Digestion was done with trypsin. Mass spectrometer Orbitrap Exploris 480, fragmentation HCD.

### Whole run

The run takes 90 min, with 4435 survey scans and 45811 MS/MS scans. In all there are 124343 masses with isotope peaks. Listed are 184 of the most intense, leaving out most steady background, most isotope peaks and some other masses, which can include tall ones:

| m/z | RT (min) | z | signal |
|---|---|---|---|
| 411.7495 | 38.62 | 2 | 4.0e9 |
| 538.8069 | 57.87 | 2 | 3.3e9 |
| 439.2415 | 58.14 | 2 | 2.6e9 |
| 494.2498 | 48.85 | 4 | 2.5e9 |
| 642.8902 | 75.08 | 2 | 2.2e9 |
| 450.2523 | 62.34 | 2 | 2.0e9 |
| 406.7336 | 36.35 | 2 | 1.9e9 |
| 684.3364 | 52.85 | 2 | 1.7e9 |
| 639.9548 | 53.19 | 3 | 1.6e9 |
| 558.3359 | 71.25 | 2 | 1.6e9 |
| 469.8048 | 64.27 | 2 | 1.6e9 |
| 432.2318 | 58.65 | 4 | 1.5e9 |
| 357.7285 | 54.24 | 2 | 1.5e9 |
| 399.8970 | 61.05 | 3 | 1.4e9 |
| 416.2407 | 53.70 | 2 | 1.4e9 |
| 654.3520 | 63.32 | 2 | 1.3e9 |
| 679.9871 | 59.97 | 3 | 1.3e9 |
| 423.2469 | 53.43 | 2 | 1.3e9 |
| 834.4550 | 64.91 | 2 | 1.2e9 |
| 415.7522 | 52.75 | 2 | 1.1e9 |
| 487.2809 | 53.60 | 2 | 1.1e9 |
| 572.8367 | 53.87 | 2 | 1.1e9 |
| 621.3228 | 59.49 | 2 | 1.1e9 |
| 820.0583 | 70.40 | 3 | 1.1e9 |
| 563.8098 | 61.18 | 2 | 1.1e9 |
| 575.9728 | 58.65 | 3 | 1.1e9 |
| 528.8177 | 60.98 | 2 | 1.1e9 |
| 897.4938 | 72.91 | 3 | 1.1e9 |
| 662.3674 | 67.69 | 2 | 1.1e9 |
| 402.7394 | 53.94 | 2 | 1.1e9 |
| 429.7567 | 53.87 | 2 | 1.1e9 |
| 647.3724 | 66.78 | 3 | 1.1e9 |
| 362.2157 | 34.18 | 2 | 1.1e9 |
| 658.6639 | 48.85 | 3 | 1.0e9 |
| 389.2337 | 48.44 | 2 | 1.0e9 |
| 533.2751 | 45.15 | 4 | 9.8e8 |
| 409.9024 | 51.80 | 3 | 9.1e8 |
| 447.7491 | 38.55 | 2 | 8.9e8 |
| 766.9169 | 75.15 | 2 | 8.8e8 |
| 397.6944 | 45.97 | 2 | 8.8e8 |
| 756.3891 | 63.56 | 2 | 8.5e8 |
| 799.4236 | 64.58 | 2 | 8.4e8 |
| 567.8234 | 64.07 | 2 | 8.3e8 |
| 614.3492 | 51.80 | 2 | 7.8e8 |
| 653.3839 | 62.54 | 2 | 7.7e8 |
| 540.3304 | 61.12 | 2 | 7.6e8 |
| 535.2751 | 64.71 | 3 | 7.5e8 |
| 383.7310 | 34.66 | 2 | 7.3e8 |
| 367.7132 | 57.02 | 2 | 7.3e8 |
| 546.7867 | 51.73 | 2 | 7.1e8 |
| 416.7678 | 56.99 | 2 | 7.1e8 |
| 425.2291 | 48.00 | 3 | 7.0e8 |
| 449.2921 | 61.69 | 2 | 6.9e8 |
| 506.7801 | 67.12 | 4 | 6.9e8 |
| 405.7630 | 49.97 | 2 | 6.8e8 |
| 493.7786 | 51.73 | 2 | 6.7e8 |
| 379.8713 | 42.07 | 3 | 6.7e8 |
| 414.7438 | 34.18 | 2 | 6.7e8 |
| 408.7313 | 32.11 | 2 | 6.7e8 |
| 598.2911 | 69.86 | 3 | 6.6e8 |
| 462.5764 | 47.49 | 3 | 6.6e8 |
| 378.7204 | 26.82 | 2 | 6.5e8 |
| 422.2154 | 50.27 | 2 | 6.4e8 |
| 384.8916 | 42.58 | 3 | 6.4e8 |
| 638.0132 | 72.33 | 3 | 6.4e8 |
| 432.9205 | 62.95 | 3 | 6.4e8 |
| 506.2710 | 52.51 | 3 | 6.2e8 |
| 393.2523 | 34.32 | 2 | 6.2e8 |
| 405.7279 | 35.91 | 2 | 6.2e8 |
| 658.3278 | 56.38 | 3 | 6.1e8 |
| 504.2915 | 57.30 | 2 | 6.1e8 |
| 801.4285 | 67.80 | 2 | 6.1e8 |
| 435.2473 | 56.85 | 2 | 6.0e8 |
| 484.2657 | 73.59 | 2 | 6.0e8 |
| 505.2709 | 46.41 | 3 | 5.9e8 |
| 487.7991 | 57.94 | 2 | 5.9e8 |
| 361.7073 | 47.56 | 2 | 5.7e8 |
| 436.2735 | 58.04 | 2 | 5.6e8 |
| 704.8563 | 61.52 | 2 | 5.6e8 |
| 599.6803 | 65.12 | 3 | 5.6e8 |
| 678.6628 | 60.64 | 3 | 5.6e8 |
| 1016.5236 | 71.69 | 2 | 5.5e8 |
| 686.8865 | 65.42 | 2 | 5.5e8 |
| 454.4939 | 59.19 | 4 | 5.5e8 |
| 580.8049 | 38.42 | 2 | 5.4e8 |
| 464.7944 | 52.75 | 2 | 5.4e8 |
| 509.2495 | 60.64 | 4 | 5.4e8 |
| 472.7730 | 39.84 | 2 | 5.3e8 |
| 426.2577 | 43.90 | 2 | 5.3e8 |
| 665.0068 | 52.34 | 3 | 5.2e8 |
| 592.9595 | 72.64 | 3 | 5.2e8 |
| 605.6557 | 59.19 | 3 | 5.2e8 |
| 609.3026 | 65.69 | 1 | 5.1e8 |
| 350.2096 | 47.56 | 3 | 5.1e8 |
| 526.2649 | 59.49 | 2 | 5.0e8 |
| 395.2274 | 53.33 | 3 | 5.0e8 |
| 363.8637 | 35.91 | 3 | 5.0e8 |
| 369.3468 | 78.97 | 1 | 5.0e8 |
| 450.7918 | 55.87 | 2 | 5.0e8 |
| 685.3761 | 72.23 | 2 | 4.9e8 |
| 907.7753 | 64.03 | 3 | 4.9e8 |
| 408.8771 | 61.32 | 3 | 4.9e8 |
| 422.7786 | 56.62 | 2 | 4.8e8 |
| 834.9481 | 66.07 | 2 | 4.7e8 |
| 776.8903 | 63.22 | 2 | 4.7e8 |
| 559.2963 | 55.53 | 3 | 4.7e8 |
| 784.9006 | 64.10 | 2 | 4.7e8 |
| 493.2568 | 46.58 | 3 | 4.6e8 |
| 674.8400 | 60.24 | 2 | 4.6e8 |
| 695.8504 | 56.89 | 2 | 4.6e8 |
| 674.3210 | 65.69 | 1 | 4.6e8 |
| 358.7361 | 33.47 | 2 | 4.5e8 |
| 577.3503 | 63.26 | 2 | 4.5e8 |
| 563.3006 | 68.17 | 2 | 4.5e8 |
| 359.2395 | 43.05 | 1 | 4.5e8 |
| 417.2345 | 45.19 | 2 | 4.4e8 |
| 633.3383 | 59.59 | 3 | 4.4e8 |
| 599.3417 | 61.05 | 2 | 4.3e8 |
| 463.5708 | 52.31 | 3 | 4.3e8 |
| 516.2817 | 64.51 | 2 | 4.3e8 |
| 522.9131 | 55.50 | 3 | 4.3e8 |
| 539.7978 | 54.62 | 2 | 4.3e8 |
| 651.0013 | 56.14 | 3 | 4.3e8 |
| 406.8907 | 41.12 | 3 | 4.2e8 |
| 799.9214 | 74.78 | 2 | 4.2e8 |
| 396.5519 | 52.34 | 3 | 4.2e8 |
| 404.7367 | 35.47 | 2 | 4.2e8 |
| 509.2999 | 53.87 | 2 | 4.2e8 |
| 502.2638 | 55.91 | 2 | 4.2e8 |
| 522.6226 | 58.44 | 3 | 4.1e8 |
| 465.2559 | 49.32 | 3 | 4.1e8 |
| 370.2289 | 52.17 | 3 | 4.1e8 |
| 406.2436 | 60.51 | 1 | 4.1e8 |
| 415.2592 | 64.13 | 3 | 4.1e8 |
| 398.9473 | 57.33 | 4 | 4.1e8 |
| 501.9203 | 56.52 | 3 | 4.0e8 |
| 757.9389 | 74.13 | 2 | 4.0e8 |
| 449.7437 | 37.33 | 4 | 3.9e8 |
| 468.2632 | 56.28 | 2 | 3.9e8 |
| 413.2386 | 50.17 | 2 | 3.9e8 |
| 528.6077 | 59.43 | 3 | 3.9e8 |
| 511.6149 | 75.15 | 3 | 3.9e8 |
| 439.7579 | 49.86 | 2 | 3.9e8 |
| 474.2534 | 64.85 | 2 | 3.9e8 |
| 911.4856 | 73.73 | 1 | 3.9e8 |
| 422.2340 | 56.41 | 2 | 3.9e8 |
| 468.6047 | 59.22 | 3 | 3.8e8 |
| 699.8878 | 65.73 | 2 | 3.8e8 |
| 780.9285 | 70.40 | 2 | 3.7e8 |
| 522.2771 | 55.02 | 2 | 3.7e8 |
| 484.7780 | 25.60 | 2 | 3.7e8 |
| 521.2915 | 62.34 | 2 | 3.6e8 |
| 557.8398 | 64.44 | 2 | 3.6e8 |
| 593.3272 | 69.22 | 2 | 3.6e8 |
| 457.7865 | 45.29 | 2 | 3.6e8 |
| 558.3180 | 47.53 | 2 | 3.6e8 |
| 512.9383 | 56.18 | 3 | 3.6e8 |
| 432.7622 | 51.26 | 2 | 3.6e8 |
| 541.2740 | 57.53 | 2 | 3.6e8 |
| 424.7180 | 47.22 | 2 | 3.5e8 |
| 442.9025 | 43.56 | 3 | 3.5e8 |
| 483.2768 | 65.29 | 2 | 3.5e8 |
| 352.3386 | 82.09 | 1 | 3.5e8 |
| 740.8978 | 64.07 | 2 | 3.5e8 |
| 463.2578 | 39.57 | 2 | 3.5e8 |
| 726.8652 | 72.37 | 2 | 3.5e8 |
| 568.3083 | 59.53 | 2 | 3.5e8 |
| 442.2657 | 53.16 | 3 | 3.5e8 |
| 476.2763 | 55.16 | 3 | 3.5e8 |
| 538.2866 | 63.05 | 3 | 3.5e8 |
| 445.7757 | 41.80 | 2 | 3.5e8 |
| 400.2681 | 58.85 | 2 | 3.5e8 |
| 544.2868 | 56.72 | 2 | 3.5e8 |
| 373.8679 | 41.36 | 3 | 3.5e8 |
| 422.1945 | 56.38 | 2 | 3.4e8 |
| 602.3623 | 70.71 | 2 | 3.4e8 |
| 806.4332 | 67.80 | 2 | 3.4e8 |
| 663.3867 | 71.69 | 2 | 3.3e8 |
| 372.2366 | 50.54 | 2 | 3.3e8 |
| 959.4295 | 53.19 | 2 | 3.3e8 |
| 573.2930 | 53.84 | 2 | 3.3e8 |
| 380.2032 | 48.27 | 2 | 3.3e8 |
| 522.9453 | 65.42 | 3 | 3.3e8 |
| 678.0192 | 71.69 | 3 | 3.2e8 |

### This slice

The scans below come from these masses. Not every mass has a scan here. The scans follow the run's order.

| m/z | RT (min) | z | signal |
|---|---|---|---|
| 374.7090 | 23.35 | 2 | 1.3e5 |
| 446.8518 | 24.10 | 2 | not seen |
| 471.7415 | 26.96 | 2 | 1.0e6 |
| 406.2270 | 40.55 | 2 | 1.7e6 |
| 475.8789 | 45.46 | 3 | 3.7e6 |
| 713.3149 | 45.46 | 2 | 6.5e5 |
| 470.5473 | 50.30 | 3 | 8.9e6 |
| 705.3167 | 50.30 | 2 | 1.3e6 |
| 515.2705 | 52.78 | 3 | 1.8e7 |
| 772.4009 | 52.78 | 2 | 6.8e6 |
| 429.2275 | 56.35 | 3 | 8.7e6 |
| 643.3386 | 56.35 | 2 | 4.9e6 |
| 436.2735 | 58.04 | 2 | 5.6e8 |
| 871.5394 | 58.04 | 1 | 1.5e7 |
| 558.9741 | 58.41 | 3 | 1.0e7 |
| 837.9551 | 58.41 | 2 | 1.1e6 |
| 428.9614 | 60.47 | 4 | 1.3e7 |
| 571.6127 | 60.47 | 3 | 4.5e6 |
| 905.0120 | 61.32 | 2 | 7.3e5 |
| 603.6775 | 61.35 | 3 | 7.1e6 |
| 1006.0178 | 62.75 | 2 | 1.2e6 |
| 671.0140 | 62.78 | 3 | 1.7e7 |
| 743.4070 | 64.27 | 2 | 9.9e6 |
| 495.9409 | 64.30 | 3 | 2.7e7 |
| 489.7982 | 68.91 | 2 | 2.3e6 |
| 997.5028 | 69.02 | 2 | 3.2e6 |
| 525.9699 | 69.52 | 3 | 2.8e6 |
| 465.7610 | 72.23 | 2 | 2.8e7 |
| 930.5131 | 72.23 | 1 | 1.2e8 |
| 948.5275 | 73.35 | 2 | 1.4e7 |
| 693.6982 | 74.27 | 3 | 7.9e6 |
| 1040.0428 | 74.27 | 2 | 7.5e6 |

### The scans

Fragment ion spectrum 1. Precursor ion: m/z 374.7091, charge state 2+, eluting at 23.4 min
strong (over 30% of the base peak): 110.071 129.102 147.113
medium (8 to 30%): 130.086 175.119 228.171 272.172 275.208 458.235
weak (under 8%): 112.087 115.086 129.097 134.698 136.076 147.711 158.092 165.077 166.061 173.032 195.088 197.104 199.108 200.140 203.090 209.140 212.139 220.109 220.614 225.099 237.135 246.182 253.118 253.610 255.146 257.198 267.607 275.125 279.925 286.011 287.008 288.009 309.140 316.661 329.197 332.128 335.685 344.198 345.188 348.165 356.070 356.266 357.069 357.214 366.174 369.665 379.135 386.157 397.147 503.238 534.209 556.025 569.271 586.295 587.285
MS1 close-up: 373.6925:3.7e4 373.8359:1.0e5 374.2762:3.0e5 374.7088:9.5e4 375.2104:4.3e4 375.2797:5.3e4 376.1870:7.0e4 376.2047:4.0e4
Annotated peaks: no assignments
Possible peptides: unidentified

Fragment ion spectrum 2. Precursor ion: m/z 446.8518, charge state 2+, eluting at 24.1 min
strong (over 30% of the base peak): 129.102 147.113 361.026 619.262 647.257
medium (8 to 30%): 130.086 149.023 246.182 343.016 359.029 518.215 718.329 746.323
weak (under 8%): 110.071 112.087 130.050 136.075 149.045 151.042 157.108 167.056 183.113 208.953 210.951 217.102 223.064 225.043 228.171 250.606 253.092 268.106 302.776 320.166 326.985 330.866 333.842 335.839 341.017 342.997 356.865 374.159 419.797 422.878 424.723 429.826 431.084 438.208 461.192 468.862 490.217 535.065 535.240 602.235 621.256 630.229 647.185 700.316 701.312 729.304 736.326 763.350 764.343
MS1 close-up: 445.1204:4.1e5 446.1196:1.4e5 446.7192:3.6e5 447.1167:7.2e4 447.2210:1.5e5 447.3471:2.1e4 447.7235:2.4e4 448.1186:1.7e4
Annotated peaks: no assignments
Possible peptides: none found

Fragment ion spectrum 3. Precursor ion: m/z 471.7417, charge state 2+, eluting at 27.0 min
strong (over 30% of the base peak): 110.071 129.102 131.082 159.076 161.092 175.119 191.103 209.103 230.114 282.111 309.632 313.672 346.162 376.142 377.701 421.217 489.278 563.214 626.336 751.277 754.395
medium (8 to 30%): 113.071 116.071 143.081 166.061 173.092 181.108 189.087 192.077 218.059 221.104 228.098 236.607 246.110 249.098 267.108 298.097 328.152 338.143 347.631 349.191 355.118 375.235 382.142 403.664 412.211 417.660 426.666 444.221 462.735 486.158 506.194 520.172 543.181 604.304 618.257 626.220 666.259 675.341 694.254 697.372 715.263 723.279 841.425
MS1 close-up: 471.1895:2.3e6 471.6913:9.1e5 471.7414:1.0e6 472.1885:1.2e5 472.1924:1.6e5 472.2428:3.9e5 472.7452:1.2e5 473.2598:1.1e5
Annotated peaks: 175.119 -> y1 +R, 375.235 -> y3 +LS, 489.278 -> y4 +N, 626.336 -> y5 +H, 313.672 -> y5++, 697.372 -> y6 +A, 349.191 -> y6++, 754.395 -> y7 +G, 377.701 -> y7++, 841.425 -> y8 +S, 421.217 -> y8++, 189.087 -> b2 +TS, 246.110 -> b3 +G, 412.211 -> y8-H2O++, 228.098 -> b3-H2O, 161.092 -> a2, 462.735 -> parent-H2O++, 110.071 -> immonium H
Possible peptides:
1. TSGAHNLSR	99%

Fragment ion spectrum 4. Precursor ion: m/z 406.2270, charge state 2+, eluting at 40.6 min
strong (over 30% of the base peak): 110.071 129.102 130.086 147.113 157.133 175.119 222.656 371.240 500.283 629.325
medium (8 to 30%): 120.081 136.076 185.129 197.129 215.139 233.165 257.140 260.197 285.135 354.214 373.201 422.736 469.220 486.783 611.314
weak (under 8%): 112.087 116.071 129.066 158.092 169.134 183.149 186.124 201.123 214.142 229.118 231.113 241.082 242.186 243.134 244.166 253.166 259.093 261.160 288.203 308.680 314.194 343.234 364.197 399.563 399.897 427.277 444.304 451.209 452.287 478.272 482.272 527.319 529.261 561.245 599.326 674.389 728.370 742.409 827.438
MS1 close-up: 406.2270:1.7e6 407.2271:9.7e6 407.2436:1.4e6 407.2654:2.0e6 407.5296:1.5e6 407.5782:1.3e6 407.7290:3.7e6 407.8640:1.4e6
Annotated peaks: 147.113 -> y1 +K, 343.234 -> y3 +PV, 527.319 -> y5 +PS, 674.389 -> y6 +F, 285.135 -> b2 +HF, 469.220 -> b4 +PS, 129.102 -> y1-H2O, 130.086 -> y1-NH3, 451.209 -> b4-H2O, 257.140 -> a2, 110.071 -> immonium H, 120.081 -> immonium F
Possible peptides:
1. HFPSPVK	95%

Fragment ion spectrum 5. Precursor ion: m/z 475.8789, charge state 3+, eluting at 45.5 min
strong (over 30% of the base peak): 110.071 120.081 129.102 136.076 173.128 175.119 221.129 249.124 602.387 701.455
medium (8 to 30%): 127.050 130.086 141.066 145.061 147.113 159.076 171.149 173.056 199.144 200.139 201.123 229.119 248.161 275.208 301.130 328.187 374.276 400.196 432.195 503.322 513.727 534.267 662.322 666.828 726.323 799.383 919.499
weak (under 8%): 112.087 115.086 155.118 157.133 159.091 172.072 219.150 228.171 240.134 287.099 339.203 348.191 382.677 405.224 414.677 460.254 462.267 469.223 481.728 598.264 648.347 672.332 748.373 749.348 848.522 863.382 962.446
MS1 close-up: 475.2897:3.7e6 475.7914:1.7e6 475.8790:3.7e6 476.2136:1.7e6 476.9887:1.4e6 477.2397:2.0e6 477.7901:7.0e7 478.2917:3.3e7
Annotated peaks: 175.119 -> y1 +R, 469.223 -> y3 +FM[+15.9949], 598.264 -> y4 +E, 726.323 -> y5 +Q, 863.382 -> y6 +H, 432.195 -> y6++, 513.727 -> y7++ +Y, 173.056 -> b2 +DG, 287.099 -> b3 +N, 405.224 -> y3-CH4SO, 534.267 -> y4-CH4SO, 662.322 -> y5-CH4SO, 799.383 -> y6-CH4SO, 400.196 -> y6-CH4SO++, 962.446 -> y7-CH4SO, 481.728 -> y7-CH4SO++, 145.061 -> a2, 110.071 -> immonium H, 112.087 -> immonium R-NH3, 120.081 -> immonium F, 136.076 -> immonium Y
Possible peptides:
1. DGNIYHQEFM[+15.9949]R	99%
Further peaks fit a co-eluting peptide: TFVVEVKK (2+), giving 147.113 -> y1, 249.124 -> b2, 275.208 -> y2, 348.191 -> b3, 374.276 -> y3, 503.322 -> y4, 602.387 -> y5, 701.455 -> y6, 848.522 -> y7

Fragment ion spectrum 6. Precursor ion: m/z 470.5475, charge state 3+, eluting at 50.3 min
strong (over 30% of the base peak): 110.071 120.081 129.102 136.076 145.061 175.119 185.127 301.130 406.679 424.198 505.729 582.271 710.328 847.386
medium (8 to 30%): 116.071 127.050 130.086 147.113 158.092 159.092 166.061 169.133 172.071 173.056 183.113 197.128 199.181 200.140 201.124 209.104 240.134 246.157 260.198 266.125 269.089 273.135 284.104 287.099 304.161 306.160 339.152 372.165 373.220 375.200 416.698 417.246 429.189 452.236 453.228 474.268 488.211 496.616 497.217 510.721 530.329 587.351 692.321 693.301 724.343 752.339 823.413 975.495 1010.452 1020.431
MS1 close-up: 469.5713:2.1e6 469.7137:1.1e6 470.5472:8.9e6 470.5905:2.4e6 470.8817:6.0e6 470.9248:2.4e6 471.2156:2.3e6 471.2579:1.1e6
Against scan 5, the neutral mass is about 15.99 Da lighter. Shared peaks include scan 5's b2, b3 and y1. Shifted by that mass, divided by the ion's charge: scan 5's y3 to 453.228, y4 to 582.271, y5 to 710.328, y6 to 847.386, y6++ to 424.198.
Annotated peaks: 175.119 -> y1 +R, 306.160 -> y2 +M, 453.228 -> y3 +F, 582.271 -> y4 +E, 710.328 -> y5 +Q, 847.386 -> y6 +H, 424.198 -> y6++, 1010.452 -> y7 +Y, 505.729 -> y7++, 173.056 -> b2 +DG, 287.099 -> b3 +N, 158.092 -> y1-NH3, 692.321 -> y5-H2O, 693.301 -> y5-NH3, 497.217 -> y7-NH3++, 269.089 -> b3-H2O, 145.061 -> a2, 172.071 -> internal GN, 266.125 -> internal HQ, 273.135 -> internal YH-CO, 301.130 -> internal YH, 429.189 -> internal YHQ, 110.071 -> immonium H, 120.081 -> immonium F, 136.076 -> immonium Y
Possible peptides:
1. DGNIYHQEFMR	99%

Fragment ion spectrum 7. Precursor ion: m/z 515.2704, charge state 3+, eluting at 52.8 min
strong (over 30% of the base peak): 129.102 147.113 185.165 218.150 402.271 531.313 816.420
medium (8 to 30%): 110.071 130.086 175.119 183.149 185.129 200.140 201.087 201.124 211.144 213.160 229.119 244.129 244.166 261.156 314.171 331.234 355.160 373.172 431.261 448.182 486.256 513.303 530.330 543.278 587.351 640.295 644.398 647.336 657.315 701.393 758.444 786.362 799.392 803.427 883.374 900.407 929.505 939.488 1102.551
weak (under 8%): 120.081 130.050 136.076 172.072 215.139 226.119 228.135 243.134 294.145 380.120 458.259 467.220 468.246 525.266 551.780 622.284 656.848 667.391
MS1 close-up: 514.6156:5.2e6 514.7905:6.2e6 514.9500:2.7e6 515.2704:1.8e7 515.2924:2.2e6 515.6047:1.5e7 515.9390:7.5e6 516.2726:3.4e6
Annotated peaks: 147.113 -> y1 +K, 218.150 -> y2 +A, 331.234 -> y3 +L, 402.271 -> y4 +A, 531.313 -> y5 +E, 644.398 -> y6 +L, 758.444 -> y7 +N, 244.129 -> b2 +KD, 373.172 -> b3 +E, 486.256 -> b4 +L, 543.278 -> b5 +G, 657.315 -> b6 +N, 786.362 -> b7 +E, 900.407 -> b8 +N, 129.102 -> y1-H2O, 130.086 -> y1-NH3, 200.140 -> y2-H2O, 201.124 -> y2-NH3, 513.303 -> y5-H2O, 226.119 -> b2-H2O, 355.160 -> b3-H2O, 468.246 -> b4-H2O, 525.266 -> b5-H2O, 640.295 -> b6-NH3, 883.374 -> b8-NH3, 458.259 -> a4, 172.072 -> internal GN, 185.129 -> internal AL, 201.087 -> internal EA, 215.139 -> internal EL-CO, 228.135 -> internal NL, 243.134 -> internal EL, 314.171 -> internal LEA
Possible peptides:
1. KDELGNENLEALAK	99%

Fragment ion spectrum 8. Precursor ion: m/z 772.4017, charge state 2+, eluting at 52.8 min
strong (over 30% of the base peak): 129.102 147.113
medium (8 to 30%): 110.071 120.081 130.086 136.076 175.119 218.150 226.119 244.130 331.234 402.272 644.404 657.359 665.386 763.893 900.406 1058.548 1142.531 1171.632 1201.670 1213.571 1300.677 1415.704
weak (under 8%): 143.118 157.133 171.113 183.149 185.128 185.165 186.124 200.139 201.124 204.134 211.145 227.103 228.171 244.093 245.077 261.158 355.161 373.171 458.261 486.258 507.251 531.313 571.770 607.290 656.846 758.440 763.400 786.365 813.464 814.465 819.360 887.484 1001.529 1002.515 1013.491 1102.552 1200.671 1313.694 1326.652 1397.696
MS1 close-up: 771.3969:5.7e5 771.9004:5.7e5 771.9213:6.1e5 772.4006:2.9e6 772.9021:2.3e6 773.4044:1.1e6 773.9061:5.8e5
Same neutral mass as scan 7, in a different charge state and at about the same time. Recurring here: that scan's b8, y1, y2, y3, y4, y5, y6 and y7.
Annotated peaks: 147.113 -> y1 +K, 218.150 -> y2 +A, 331.234 -> y3 +L, 402.272 -> y4 +A, 531.313 -> y5 +E, 644.404 -> y6 +L, 758.440 -> y7 +N, 887.484 -> y8 +E, 1001.529 -> y9 +N, 1058.548 -> y10 +G, 1171.632 -> y11 +L, 1300.677 -> y12 +E, 1415.704 -> y13 +D, 244.130 -> b2 +KD, 373.171 -> b3 +E, 486.258 -> b4 +L, 786.365 -> b7 +GNE, 900.406 -> b8 +N, 1013.491 -> b9 +L, 507.251 -> b9++, 1142.531 -> b10 +E, 571.770 -> b10++, 1213.571 -> b11 +A, 607.290 -> b11++, 1326.652 -> b12 +L, 1397.696 -> b13 +A, 129.102 -> y1-H2O, 130.086 -> y1-NH3, 200.139 -> y2-H2O, 201.124 -> y2-NH3, 226.119 -> b2-H2O, 227.103 -> b2-NH3, 355.161 -> b3-H2O, 458.261 -> a4, 763.400 -> parent-H2O++, 763.893 -> parent-NH3++, 143.118 -> internal LG-CO, 157.133 -> internal AL-CO, 171.113 -> internal LG, 185.128 -> internal AL, 244.093 -> internal NE, 245.077 -> internal DE
Possible peptides:
1. KDELGNENLEALAK	99%

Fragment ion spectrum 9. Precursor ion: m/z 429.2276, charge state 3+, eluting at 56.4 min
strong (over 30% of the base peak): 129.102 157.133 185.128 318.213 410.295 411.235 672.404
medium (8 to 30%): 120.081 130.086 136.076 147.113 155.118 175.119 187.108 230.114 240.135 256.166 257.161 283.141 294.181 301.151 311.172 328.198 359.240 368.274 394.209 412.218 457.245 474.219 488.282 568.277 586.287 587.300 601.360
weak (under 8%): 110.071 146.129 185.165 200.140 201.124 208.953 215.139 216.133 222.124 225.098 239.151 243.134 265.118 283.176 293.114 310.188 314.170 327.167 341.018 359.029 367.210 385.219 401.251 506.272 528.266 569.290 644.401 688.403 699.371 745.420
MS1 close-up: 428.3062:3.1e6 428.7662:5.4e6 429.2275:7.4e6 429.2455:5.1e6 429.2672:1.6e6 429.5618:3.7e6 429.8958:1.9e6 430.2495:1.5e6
Annotated peaks: 147.113 -> y1 +K, 294.181 -> y2 +F, 457.245 -> y3 +Y, 586.287 -> y4 +E, 699.371 -> y5 +I, 216.133 -> b2 +SK, 474.219 -> b4 +EE, 587.300 -> b5 +L, 129.102 -> y1-H2O, 130.086 -> y1-NH3, 568.277 -> y4-H2O, 327.167 -> b3-H2O, 569.290 -> b5-H2O, 120.081 -> immonium F, 136.076 -> immonium Y
Possible peptides:
1. SKEELIEYFK	99%

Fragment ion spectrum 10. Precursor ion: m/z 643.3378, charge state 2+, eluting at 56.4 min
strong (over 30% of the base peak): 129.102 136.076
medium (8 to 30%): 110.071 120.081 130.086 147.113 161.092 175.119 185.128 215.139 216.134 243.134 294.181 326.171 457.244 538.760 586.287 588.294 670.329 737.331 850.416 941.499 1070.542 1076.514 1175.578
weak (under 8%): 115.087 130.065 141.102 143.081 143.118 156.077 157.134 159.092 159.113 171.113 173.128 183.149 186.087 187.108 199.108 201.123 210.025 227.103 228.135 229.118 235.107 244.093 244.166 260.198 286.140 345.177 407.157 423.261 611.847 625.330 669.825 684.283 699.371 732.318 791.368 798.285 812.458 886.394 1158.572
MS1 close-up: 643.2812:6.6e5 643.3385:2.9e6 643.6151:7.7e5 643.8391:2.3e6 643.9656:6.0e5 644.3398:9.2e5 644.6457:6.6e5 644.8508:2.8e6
The same neutral mass as scan 9, in a different charge state and at about the same time. The peaks in common include scan 9's b2, y1, y2, y3, y4 and y5.
Annotated peaks: 147.113 -> y1 +K, 294.181 -> y2 +F, 457.244 -> y3 +Y, 586.287 -> y4 +E, 699.371 -> y5 +I, 812.458 -> y6 +L, 941.499 -> y7 +E, 1070.542 -> y8 +E, 216.134 -> b2 +SK, 345.177 -> b3 +E, 129.102 -> y1-H2O, 130.086 -> y1-NH3, 199.108 -> b2-NH3, 120.081 -> immonium F, 136.076 -> immonium Y
Possible peptides:
1. SKEELIEYFK	99%

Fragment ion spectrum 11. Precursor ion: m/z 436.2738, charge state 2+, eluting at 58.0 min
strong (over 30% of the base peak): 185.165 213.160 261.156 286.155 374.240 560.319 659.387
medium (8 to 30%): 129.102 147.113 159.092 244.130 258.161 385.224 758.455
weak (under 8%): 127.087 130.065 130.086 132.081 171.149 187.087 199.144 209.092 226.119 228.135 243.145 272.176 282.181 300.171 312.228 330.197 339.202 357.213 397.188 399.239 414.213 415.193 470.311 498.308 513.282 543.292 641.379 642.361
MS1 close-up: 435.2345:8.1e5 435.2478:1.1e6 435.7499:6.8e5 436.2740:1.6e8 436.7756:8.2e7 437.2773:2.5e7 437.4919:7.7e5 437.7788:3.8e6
Annotated peaks: 147.113 -> y1 +K, 261.156 -> y2 +N, 374.240 -> y3 +L, 560.319 -> y4 +W, 659.387 -> y5 +V, 330.197 -> y5++, 758.455 -> y6 +V, 213.160 -> b2 +IV, 312.228 -> b3 +V, 498.308 -> b4 +W, 129.102 -> y1-H2O, 130.086 -> y1-NH3, 243.145 -> y2-H2O, 244.130 -> y2-NH3, 357.213 -> y3-NH3, 543.292 -> y4-NH3, 642.361 -> y5-NH3, 185.165 -> a2, 470.311 -> a4, 171.149 -> internal VV-CO, 199.144 -> internal VV, 228.135 -> internal LN, 258.161 -> internal VW-CO, 272.176 -> internal WL-CO, 286.155 -> internal VW, 300.171 -> internal WL, 385.224 -> internal VVW, 399.239 -> internal VWL, 414.213 -> internal WLN, 513.282 -> internal VWLN, 159.092 -> immonium W
Possible peptides:
1. IVVWLNK	99%

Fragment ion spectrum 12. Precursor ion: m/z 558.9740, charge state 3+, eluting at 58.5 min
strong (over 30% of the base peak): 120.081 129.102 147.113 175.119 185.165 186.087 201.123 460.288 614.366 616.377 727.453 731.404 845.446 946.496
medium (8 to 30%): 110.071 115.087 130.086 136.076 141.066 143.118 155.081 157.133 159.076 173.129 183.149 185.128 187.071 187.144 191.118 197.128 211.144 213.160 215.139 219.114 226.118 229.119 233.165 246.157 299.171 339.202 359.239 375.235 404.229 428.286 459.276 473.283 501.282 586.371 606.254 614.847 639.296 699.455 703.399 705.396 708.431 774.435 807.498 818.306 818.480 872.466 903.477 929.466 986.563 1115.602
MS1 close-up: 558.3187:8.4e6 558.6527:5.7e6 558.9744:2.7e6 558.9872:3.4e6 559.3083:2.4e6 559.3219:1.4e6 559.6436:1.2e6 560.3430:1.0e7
Annotated peaks: 147.113 -> y1 +K, 986.563 -> y9, 1115.602 -> y10 +E, 614.847 -> y11++ +L, 229.119 -> b2 +VE, 903.477 -> b8, 129.102 -> y1-H2O, 130.086 -> y1-NH3, 201.123 -> a2, 120.081 -> immonium F
Possible peptides:
1. VEAFLETIERPATAK	90%

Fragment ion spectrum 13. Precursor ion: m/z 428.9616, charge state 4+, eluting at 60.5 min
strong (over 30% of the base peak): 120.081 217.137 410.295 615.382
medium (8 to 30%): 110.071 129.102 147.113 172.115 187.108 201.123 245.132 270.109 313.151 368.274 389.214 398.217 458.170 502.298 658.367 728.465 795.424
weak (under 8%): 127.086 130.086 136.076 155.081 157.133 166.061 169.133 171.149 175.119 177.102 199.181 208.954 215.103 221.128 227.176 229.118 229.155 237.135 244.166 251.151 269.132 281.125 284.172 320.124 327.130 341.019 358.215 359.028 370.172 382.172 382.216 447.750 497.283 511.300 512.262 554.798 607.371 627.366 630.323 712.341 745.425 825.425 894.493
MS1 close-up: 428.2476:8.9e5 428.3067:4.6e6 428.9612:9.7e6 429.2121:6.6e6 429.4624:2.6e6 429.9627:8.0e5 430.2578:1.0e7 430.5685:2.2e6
Annotated peaks: 147.113 -> y1 +K, 284.172 -> y2 +H, 511.300 -> y4 +NL, 658.367 -> y5 +F, 795.424 -> y6 +H, 398.217 -> y6++, 894.493 -> y7 +V, 447.750 -> y7++, 497.283 -> y8++ +V, 554.798 -> y9++ +D, 155.081 -> b2 +PG, 270.109 -> b3 +D, 458.170 -> b5 +MG, 129.102 -> y1-H2O, 130.086 -> y1-NH3, 127.086 -> a2, 320.124 -> internal GFD, 512.262 -> internal HFNL, 110.071 -> immonium H, 120.081 -> immonium F
Possible peptides:
1. PGDMGFDVVHFNLHK	99%

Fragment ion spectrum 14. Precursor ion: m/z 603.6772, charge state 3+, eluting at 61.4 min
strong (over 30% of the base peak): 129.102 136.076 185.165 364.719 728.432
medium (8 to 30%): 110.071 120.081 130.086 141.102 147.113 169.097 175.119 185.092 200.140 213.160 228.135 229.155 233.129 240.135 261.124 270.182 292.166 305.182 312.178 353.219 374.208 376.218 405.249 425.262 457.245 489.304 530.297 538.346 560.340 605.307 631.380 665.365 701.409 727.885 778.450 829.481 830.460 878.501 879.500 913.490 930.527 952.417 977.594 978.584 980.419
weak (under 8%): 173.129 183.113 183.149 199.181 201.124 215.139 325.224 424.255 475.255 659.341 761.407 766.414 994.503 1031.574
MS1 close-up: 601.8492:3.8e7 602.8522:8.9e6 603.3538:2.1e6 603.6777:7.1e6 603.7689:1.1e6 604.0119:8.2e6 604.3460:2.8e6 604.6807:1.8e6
Annotated peaks: 147.113 -> y1 +K, 305.182 -> y3 +SA, 376.218 -> y4 +A, 489.304 -> y5 +L, 560.340 -> y6 +A, 631.380 -> y7 +A, 728.432 -> y8 +P, 364.719 -> y8++, 829.481 -> y9 +T, 930.527 -> y10 +T, 1031.574 -> y11 +T, 292.166 -> b2 +YK, 405.249 -> b3 +I, 665.365 -> b5 +PY, 778.450 -> b6 +I, 879.500 -> b7 +T, 129.102 -> y1-H2O, 130.086 -> y1-NH3, 200.140 -> y2-H2O, 201.124 -> y2-NH3, 141.102 -> internal PA-CO, 169.097 -> internal PA, 215.139 -> internal IT, 233.129 -> internal PY-CO, 240.135 -> internal PAA, 261.124 -> internal PY, 353.219 -> internal PAAL, 374.208 -> internal IPY, 424.255 -> internal PAALA, 475.255 -> internal PYIT, 136.076 -> immonium Y
Possible peptides:
1. YKIPYITTTPAALASAK	99%

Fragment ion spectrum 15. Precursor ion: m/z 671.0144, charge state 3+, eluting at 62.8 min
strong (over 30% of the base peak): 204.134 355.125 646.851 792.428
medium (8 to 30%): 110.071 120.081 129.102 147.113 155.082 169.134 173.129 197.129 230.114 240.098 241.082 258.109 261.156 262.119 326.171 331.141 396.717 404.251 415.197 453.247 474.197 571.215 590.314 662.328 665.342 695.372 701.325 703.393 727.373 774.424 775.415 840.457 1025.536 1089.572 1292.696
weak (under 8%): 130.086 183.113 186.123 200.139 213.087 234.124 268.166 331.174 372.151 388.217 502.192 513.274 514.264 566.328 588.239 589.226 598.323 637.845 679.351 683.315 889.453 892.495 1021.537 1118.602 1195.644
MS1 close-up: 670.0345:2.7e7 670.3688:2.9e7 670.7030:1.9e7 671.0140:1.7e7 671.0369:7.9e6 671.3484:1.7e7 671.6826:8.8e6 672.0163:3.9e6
Annotated peaks: 147.113 -> y1 +K, 204.134 -> y2 +G, 404.251 -> y4 +TV, 590.314 -> y6 +AD, 727.373 -> y7 +H, 840.457 -> y8 +I, 1025.536 -> y10 +GQ, 513.274 -> y10++, 1195.644 -> y12 +GL, 598.323 -> y12++, 1292.696 -> y13 +P, 646.851 -> y13++, 703.393 -> y14++ +L, 258.109 -> b2 +QE, 372.151 -> b3 +N, 129.102 -> y1-H2O, 130.086 -> y1-NH3, 186.123 -> y2-H2O, 637.845 -> y13-H2O++, 240.098 -> b2-H2O, 241.082 -> b2-NH3, 355.125 -> b3-NH3, 502.192 -> b4-NH3, 588.239 -> b5-H2O, 589.226 -> b5-NH3, 701.325 -> b6-H2O, 230.114 -> a2, 665.342 -> parent-NH3+++, 155.082 -> internal PG, 234.124 -> internal NF-CO, 262.119 -> internal NF, 268.166 -> internal LPG, 453.247 -> internal PGLGQ, 566.328 -> internal PGLGQI, 110.071 -> immonium H, 120.081 -> immonium F
Possible peptides:
1. QENFSLPGLGQIHADTVGK	99%

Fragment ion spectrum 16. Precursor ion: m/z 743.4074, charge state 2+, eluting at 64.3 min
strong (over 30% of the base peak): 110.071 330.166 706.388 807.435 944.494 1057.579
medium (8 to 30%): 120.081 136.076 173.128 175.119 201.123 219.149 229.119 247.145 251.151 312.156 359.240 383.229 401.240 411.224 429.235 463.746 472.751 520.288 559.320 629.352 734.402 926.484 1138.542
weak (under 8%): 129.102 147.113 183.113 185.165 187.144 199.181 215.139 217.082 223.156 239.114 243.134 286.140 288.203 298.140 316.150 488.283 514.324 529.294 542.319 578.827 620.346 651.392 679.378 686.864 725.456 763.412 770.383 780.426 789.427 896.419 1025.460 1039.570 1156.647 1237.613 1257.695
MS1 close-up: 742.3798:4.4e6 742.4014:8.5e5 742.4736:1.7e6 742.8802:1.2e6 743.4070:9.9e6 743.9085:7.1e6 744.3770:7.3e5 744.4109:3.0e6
Annotated peaks: 175.119 -> y1 +R, 288.203 -> y2 +I, 359.240 -> y3 +A, 488.283 -> y4 +E, 559.320 -> y5 +A, 706.388 -> y6 +F, 807.435 -> y7 +T, 944.494 -> y8 +H, 472.751 -> y8++, 1057.579 -> y9 +L, 529.294 -> y9++, 1156.647 -> y10 +V, 578.827 -> y10++, 1257.695 -> y11 +T, 629.352 -> y11++, 686.864 -> y12++ +D, 229.119 -> b2 +LD, 330.166 -> b3 +T, 429.235 -> b4 +V, 542.319 -> b5 +L, 679.378 -> b6 +H, 780.426 -> b7 +T, 789.427 -> y7-H2O, 926.484 -> y8-H2O, 463.746 -> y8-H2O++, 1039.570 -> y9-H2O, 520.288 -> y9-H2O++, 620.346 -> y11-H2O++, 312.156 -> b3-H2O, 411.224 -> b4-H2O, 201.123 -> a2, 401.240 -> a4, 514.324 -> a5, 734.402 -> parent-H2O++, 217.082 -> internal DT, 223.156 -> internal LH-CO, 239.114 -> internal HT, 251.151 -> internal LH, 298.140 -> internal DTV-H2O, 316.150 -> internal DTV, 110.071 -> immonium H, 120.081 -> immonium F
Possible peptides:
1. LDTVLHTFAEAIR	99%

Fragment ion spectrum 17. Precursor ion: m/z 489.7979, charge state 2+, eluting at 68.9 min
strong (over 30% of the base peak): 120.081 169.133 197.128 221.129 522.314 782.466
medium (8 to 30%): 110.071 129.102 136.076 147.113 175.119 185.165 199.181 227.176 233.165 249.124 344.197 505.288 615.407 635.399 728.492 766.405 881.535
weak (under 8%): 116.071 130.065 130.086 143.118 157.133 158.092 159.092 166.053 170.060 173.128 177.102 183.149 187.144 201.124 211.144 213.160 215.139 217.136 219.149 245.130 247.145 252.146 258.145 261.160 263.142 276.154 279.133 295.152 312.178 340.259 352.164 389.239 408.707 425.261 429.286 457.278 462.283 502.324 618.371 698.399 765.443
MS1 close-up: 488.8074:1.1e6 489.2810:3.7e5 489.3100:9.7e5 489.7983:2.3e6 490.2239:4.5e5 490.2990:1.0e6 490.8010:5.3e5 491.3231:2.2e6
Annotated peaks: no assignments
Possible peptides: unknown

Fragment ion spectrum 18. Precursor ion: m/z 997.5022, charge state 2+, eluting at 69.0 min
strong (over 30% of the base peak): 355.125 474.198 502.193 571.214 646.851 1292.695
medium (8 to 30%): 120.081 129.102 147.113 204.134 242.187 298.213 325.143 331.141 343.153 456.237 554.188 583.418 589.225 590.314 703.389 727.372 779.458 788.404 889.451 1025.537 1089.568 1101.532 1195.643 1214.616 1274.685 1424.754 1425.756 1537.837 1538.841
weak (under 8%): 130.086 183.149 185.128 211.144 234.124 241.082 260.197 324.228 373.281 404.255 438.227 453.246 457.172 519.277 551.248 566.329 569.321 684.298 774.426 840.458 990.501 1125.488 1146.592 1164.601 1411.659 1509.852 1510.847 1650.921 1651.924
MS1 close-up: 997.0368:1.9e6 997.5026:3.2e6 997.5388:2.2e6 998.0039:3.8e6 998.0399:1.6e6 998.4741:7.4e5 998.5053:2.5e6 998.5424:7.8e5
Compared with scan 15, this peptide measures about 17.03 Da lighter. The peaks in common include that scan's y6, y7, y8, y10, y12, y13, y13++ and y14++. Moved by the same mass: scan 15's b2 to 241.082, b3 to 355.125.
Annotated peaks: 147.113 -> y1 +K, 204.134 -> y2 +G, 404.255 -> y4 +TV, 519.277 -> y5 +D, 590.314 -> y6 +A, 727.372 -> y7 +H, 840.458 -> y8 +I, 1025.537 -> y10 +GQ, 1195.643 -> y12 +GL, 1292.695 -> y13 +P, 646.851 -> y13++, 703.389 -> y14++ +L, 241.082 -> b2 +[-17.0265]-QE, 355.125 -> b3 +N, 502.193 -> b4 +F, 589.225 -> b5 +S, 129.102 -> y1-H2O, 130.086 -> y1-NH3, 1274.685 -> y13-H2O, 571.214 -> b5-H2O, 684.298 -> b6-H2O, 474.198 -> a4, 183.149 -> internal LP-CO, 211.144 -> internal LP, 453.246 -> internal PGLGQ, 566.329 -> internal PGLGQI, 120.081 -> immonium F
Possible peptides:
1. [-17.0265]-QENFSLPGLGQIHADTVGK	99%

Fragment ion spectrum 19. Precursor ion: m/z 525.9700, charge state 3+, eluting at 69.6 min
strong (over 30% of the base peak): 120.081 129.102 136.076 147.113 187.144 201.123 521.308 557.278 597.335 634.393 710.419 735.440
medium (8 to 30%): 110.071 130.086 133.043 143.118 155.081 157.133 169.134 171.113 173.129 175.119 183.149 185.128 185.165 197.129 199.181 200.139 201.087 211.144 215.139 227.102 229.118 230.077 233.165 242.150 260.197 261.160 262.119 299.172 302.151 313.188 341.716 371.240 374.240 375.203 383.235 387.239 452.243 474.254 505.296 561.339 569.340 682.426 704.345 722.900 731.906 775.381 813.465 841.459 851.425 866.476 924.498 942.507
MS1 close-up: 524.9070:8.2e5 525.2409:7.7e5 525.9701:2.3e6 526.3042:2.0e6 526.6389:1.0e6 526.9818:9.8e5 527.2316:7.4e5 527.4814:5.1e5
Annotated peaks: 147.113 -> y1 +K, 260.197 -> y2 +L, 374.240 -> y3 +N, 521.308 -> y4 +F, 261.160 -> y4++, 634.393 -> y5 +L, 735.440 -> y6 +T, 866.476 -> y7 +M, 731.906 -> y12++, 215.139 -> b2 +LT, 371.240 -> b3 +R, 597.335 -> b5 +PE, 299.172 -> b5++, 710.419 -> b6 +L, 841.459 -> b7 +M, 942.507 -> b8 +T, 129.102 -> y1-H2O, 130.086 -> y1-NH3, 722.900 -> y12-H2O++, 197.129 -> b2-H2O, 924.498 -> b8-H2O, 187.144 -> a2, 569.340 -> a5, 682.426 -> a6, 813.465 -> a7, 227.102 -> internal PE, 262.119 -> internal FN, 375.203 -> internal LFN, 120.081 -> immonium F
Possible peptides:
1. LTRPELMTLFNLK	99%

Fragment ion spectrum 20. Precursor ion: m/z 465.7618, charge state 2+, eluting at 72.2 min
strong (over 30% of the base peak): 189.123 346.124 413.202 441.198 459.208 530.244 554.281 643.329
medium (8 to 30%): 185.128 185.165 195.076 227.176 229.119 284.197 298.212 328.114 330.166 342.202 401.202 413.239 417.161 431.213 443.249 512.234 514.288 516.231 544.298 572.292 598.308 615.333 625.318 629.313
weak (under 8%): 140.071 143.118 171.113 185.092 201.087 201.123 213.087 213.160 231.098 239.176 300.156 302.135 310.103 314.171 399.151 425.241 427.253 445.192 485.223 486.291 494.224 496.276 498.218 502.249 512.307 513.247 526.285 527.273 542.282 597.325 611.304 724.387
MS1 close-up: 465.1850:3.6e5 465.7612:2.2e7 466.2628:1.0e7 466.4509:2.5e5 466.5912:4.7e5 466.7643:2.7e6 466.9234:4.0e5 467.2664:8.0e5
Annotated peaks: 189.123 -> y2 +IG, 231.098 -> b2 +ET, 346.124 -> b3 +D, 459.208 -> b4 +I, 572.292 -> b5 +L, 643.329 -> b6 +A, 171.113 -> y2-H2O, 213.087 -> b2-H2O, 328.114 -> b3-H2O, 441.198 -> b4-H2O, 554.281 -> b5-H2O, 625.318 -> b6-H2O, 724.387 -> b7-H2O, 431.213 -> a4, 544.298 -> a5, 615.333 -> a6, 185.128 -> internal LA, 185.165 -> internal VI-CO, 201.123 -> internal DI-CO, 213.160 -> internal VI, 227.176 -> internal IL, 229.119 -> internal DI, 284.197 -> internal LAV, 298.212 -> internal ILA, 330.166 -> internal TDI, 342.202 -> internal DIL, 413.239 -> internal DILA, 443.249 -> internal TDIL
Possible peptides:
1. ETDILAVIG	99%

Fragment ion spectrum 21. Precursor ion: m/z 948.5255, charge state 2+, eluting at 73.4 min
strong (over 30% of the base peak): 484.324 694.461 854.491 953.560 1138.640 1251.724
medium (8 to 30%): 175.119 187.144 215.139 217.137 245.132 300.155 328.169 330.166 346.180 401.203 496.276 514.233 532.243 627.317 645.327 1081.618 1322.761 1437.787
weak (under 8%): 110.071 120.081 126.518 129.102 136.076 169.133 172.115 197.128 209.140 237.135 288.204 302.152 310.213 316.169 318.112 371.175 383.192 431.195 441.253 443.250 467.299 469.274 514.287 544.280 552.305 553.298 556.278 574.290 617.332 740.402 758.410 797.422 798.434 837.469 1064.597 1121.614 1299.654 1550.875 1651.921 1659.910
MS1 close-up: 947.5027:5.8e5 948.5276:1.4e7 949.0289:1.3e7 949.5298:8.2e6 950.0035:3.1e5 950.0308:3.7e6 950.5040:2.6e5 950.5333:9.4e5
Annotated peaks: 175.119 -> y1 +R, 288.204 -> y2 +I, 484.324 -> y4 +PV, 694.461 -> y6 +PI, 854.491 -> y7 +C[+57.0215], 953.560 -> y8 +V, 1081.618 -> y9 +Q, 1138.640 -> y10 +G, 1251.724 -> y11 +L, 1322.761 -> y12 +A, 1437.787 -> y13 +D, 1550.875 -> y14 +I, 1651.921 -> y15 +T, 245.132 -> b2 +MI, 346.180 -> b3 +T, 574.290 -> b5 +ID, 645.327 -> b6 +A, 758.410 -> b7 +L, 1299.654 -> b12, 467.299 -> y4-NH3, 837.469 -> y7-NH3, 1064.597 -> y9-NH3, 1121.614 -> y10-NH3, 328.169 -> b3-H2O, 441.253 -> b4-H2O, 556.278 -> b5-H2O, 627.317 -> b6-H2O, 740.402 -> b7-H2O, 797.422 -> b8-H2O, 217.137 -> a2, 617.332 -> a6, 169.133 -> internal PV-CO, 187.144 -> internal IT-CO, 197.128 -> internal PV, 215.139 -> internal IT, 300.155 -> internal IDA, 310.213 -> internal IPV, 330.166 -> internal TID, 371.175 -> internal C[+57.0215]PI, 401.203 -> internal TIDA, 443.250 -> internal ITID
Possible peptides:
1. MITIDALGQVC[+57.0215]PIPVIR	99%

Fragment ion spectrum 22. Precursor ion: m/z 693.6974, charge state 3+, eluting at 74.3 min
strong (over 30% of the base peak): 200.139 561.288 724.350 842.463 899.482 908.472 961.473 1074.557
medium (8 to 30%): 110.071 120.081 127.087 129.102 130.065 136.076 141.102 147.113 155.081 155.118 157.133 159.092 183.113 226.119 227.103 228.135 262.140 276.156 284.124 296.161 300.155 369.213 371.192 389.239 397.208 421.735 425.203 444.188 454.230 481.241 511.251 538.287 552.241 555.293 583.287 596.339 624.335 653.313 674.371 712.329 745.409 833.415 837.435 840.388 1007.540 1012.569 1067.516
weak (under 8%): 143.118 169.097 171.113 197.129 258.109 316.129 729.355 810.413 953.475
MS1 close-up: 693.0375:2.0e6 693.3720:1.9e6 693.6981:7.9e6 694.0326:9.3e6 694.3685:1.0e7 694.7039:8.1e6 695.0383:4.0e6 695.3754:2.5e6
Annotated peaks: 147.113 -> y1 +K, 276.156 -> y2 +E, 389.239 -> y3 +I, 561.288 -> y5 +GD, 674.371 -> y6 +L, 745.409 -> y7 +A, 842.463 -> y8 +P, 421.735 -> y8++, 899.482 -> y9 +G, 1012.569 -> y10 +I, 228.135 -> b2 +NL, 454.230 -> b4 +PE, 511.251 -> b5 +G, 624.335 -> b6 +L, 810.413 -> b7 +W, 1067.516 -> b9 +EQ, 129.102 -> y1-H2O, 200.139 -> a2, 596.339 -> a6, 226.119 -> internal GPA, 284.124 -> internal PEG, 300.155 -> internal EGL, 371.192 -> internal EQI, 397.208 -> internal LPEG, 444.188 -> internal WEQ, 583.287 -> internal PEGLW, 712.329 -> internal PEGLWE, 159.092 -> immonium W
Possible peptides:
1. NLPEGLWEQIGPALGDIEK	99%

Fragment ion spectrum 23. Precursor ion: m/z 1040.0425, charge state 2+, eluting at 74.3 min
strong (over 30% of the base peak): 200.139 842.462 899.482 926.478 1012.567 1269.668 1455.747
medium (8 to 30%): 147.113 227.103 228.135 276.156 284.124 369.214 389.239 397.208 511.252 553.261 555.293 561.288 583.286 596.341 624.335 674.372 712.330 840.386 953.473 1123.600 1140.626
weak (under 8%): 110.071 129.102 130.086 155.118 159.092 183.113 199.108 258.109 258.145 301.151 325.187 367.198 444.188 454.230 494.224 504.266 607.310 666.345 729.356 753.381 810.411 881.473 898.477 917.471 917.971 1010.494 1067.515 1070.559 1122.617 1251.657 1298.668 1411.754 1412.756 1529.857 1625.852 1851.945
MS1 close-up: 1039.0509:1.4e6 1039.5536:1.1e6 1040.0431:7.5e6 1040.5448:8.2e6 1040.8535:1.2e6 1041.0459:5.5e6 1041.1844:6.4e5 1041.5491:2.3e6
The same neutral mass as scan 22, at another charge and at about the same time. Recurring here: scan 22's y1, y2, y3, y5, y6, y8, y9 and y10.
Annotated peaks: 147.113 -> y1 +K, 276.156 -> y2 +E, 389.239 -> y3 +I, 504.266 -> y4 +D, 561.288 -> y5 +G, 674.372 -> y6 +L, 842.462 -> y8 +PA, 899.482 -> y9 +G, 1012.567 -> y10 +I, 1140.626 -> y11 +Q, 1269.668 -> y12 +E, 1455.747 -> y13 +W, 1625.852 -> y15 +GL, 1851.945 -> y17 +PE, 926.478 -> y17++, 228.135 -> b2 +NL, 325.187 -> b3 +P, 454.230 -> b4 +E, 511.252 -> b5 +G, 624.335 -> b6 +L, 810.411 -> b7 +W, 1067.515 -> b9 +EQ, 129.102 -> y1-H2O, 130.086 -> y1-NH3, 258.145 -> y2-H2O, 881.473 -> y9-H2O, 1122.617 -> y11-H2O, 1123.600 -> y11-NH3, 1251.657 -> y12-H2O, 917.471 -> y17-H2O++, 917.971 -> y17-NH3++, 494.224 -> b5-NH3, 607.310 -> b6-NH3, 200.139 -> a2, 596.341 -> a6, 199.108 -> internal PE-CO, 227.103 -> internal PE, 258.109 -> internal EQ, 284.124 -> internal PEG, 397.208 -> internal LPEG, 444.188 -> internal WEQ, 583.286 -> internal PEGLW, 712.330 -> internal PEGLWE, 159.092 -> immonium W
Possible peptides:
1. NLPEGLWEQIGPALGDIEK	99%

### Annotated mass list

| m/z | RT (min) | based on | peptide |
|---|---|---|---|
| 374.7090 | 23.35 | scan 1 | unassigned |
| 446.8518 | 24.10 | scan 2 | unassigned |
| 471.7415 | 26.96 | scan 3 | TSGAHNLSR |
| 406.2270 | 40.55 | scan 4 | HFPSPVK |
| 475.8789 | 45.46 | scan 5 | DGNIYHQEFM[+15.9949]R |
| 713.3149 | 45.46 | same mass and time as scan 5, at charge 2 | DGNIYHQEFM[+15.9949]R |
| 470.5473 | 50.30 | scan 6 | DGNIYHQEFMR |
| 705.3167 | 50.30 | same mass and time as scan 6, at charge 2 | DGNIYHQEFMR |
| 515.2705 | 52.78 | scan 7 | KDELGNENLEALAK |
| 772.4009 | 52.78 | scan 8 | KDELGNENLEALAK |
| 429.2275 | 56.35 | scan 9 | SKEELIEYFK |
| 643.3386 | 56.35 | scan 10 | SKEELIEYFK |
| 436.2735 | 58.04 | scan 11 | IVVWLNK |
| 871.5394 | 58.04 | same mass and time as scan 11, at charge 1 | IVVWLNK |
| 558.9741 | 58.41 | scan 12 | VEAFLETIERPATAK |
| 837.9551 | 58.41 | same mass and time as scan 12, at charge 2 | VEAFLETIERPATAK |
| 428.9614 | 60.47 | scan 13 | PGDMGFDVVHFNLHK |
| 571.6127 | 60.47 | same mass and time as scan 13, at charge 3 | PGDMGFDVVHFNLHK |
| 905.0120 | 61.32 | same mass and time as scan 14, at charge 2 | YKIPYITTTPAALASAK |
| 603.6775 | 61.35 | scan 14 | YKIPYITTTPAALASAK |
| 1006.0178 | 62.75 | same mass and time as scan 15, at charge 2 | QENFSLPGLGQIHADTVGK |
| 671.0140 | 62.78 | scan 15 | QENFSLPGLGQIHADTVGK |
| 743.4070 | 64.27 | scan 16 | LDTVLHTFAEAIR |
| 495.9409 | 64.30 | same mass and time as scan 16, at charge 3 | LDTVLHTFAEAIR |
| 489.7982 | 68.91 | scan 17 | unassigned |
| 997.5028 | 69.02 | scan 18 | [-17.0265]-QENFSLPGLGQIHADTVGK |
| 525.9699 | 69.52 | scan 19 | LTRPELMTLFNLK |
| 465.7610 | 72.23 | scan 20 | ETDILAVIG |
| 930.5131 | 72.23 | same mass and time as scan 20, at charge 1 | ETDILAVIG |
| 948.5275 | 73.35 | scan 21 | MITIDALGQVC[+57.0215]PIPVIR |
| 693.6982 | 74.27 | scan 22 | NLPEGLWEQIGPALGDIEK |
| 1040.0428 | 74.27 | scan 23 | NLPEGLWEQIGPALGDIEK |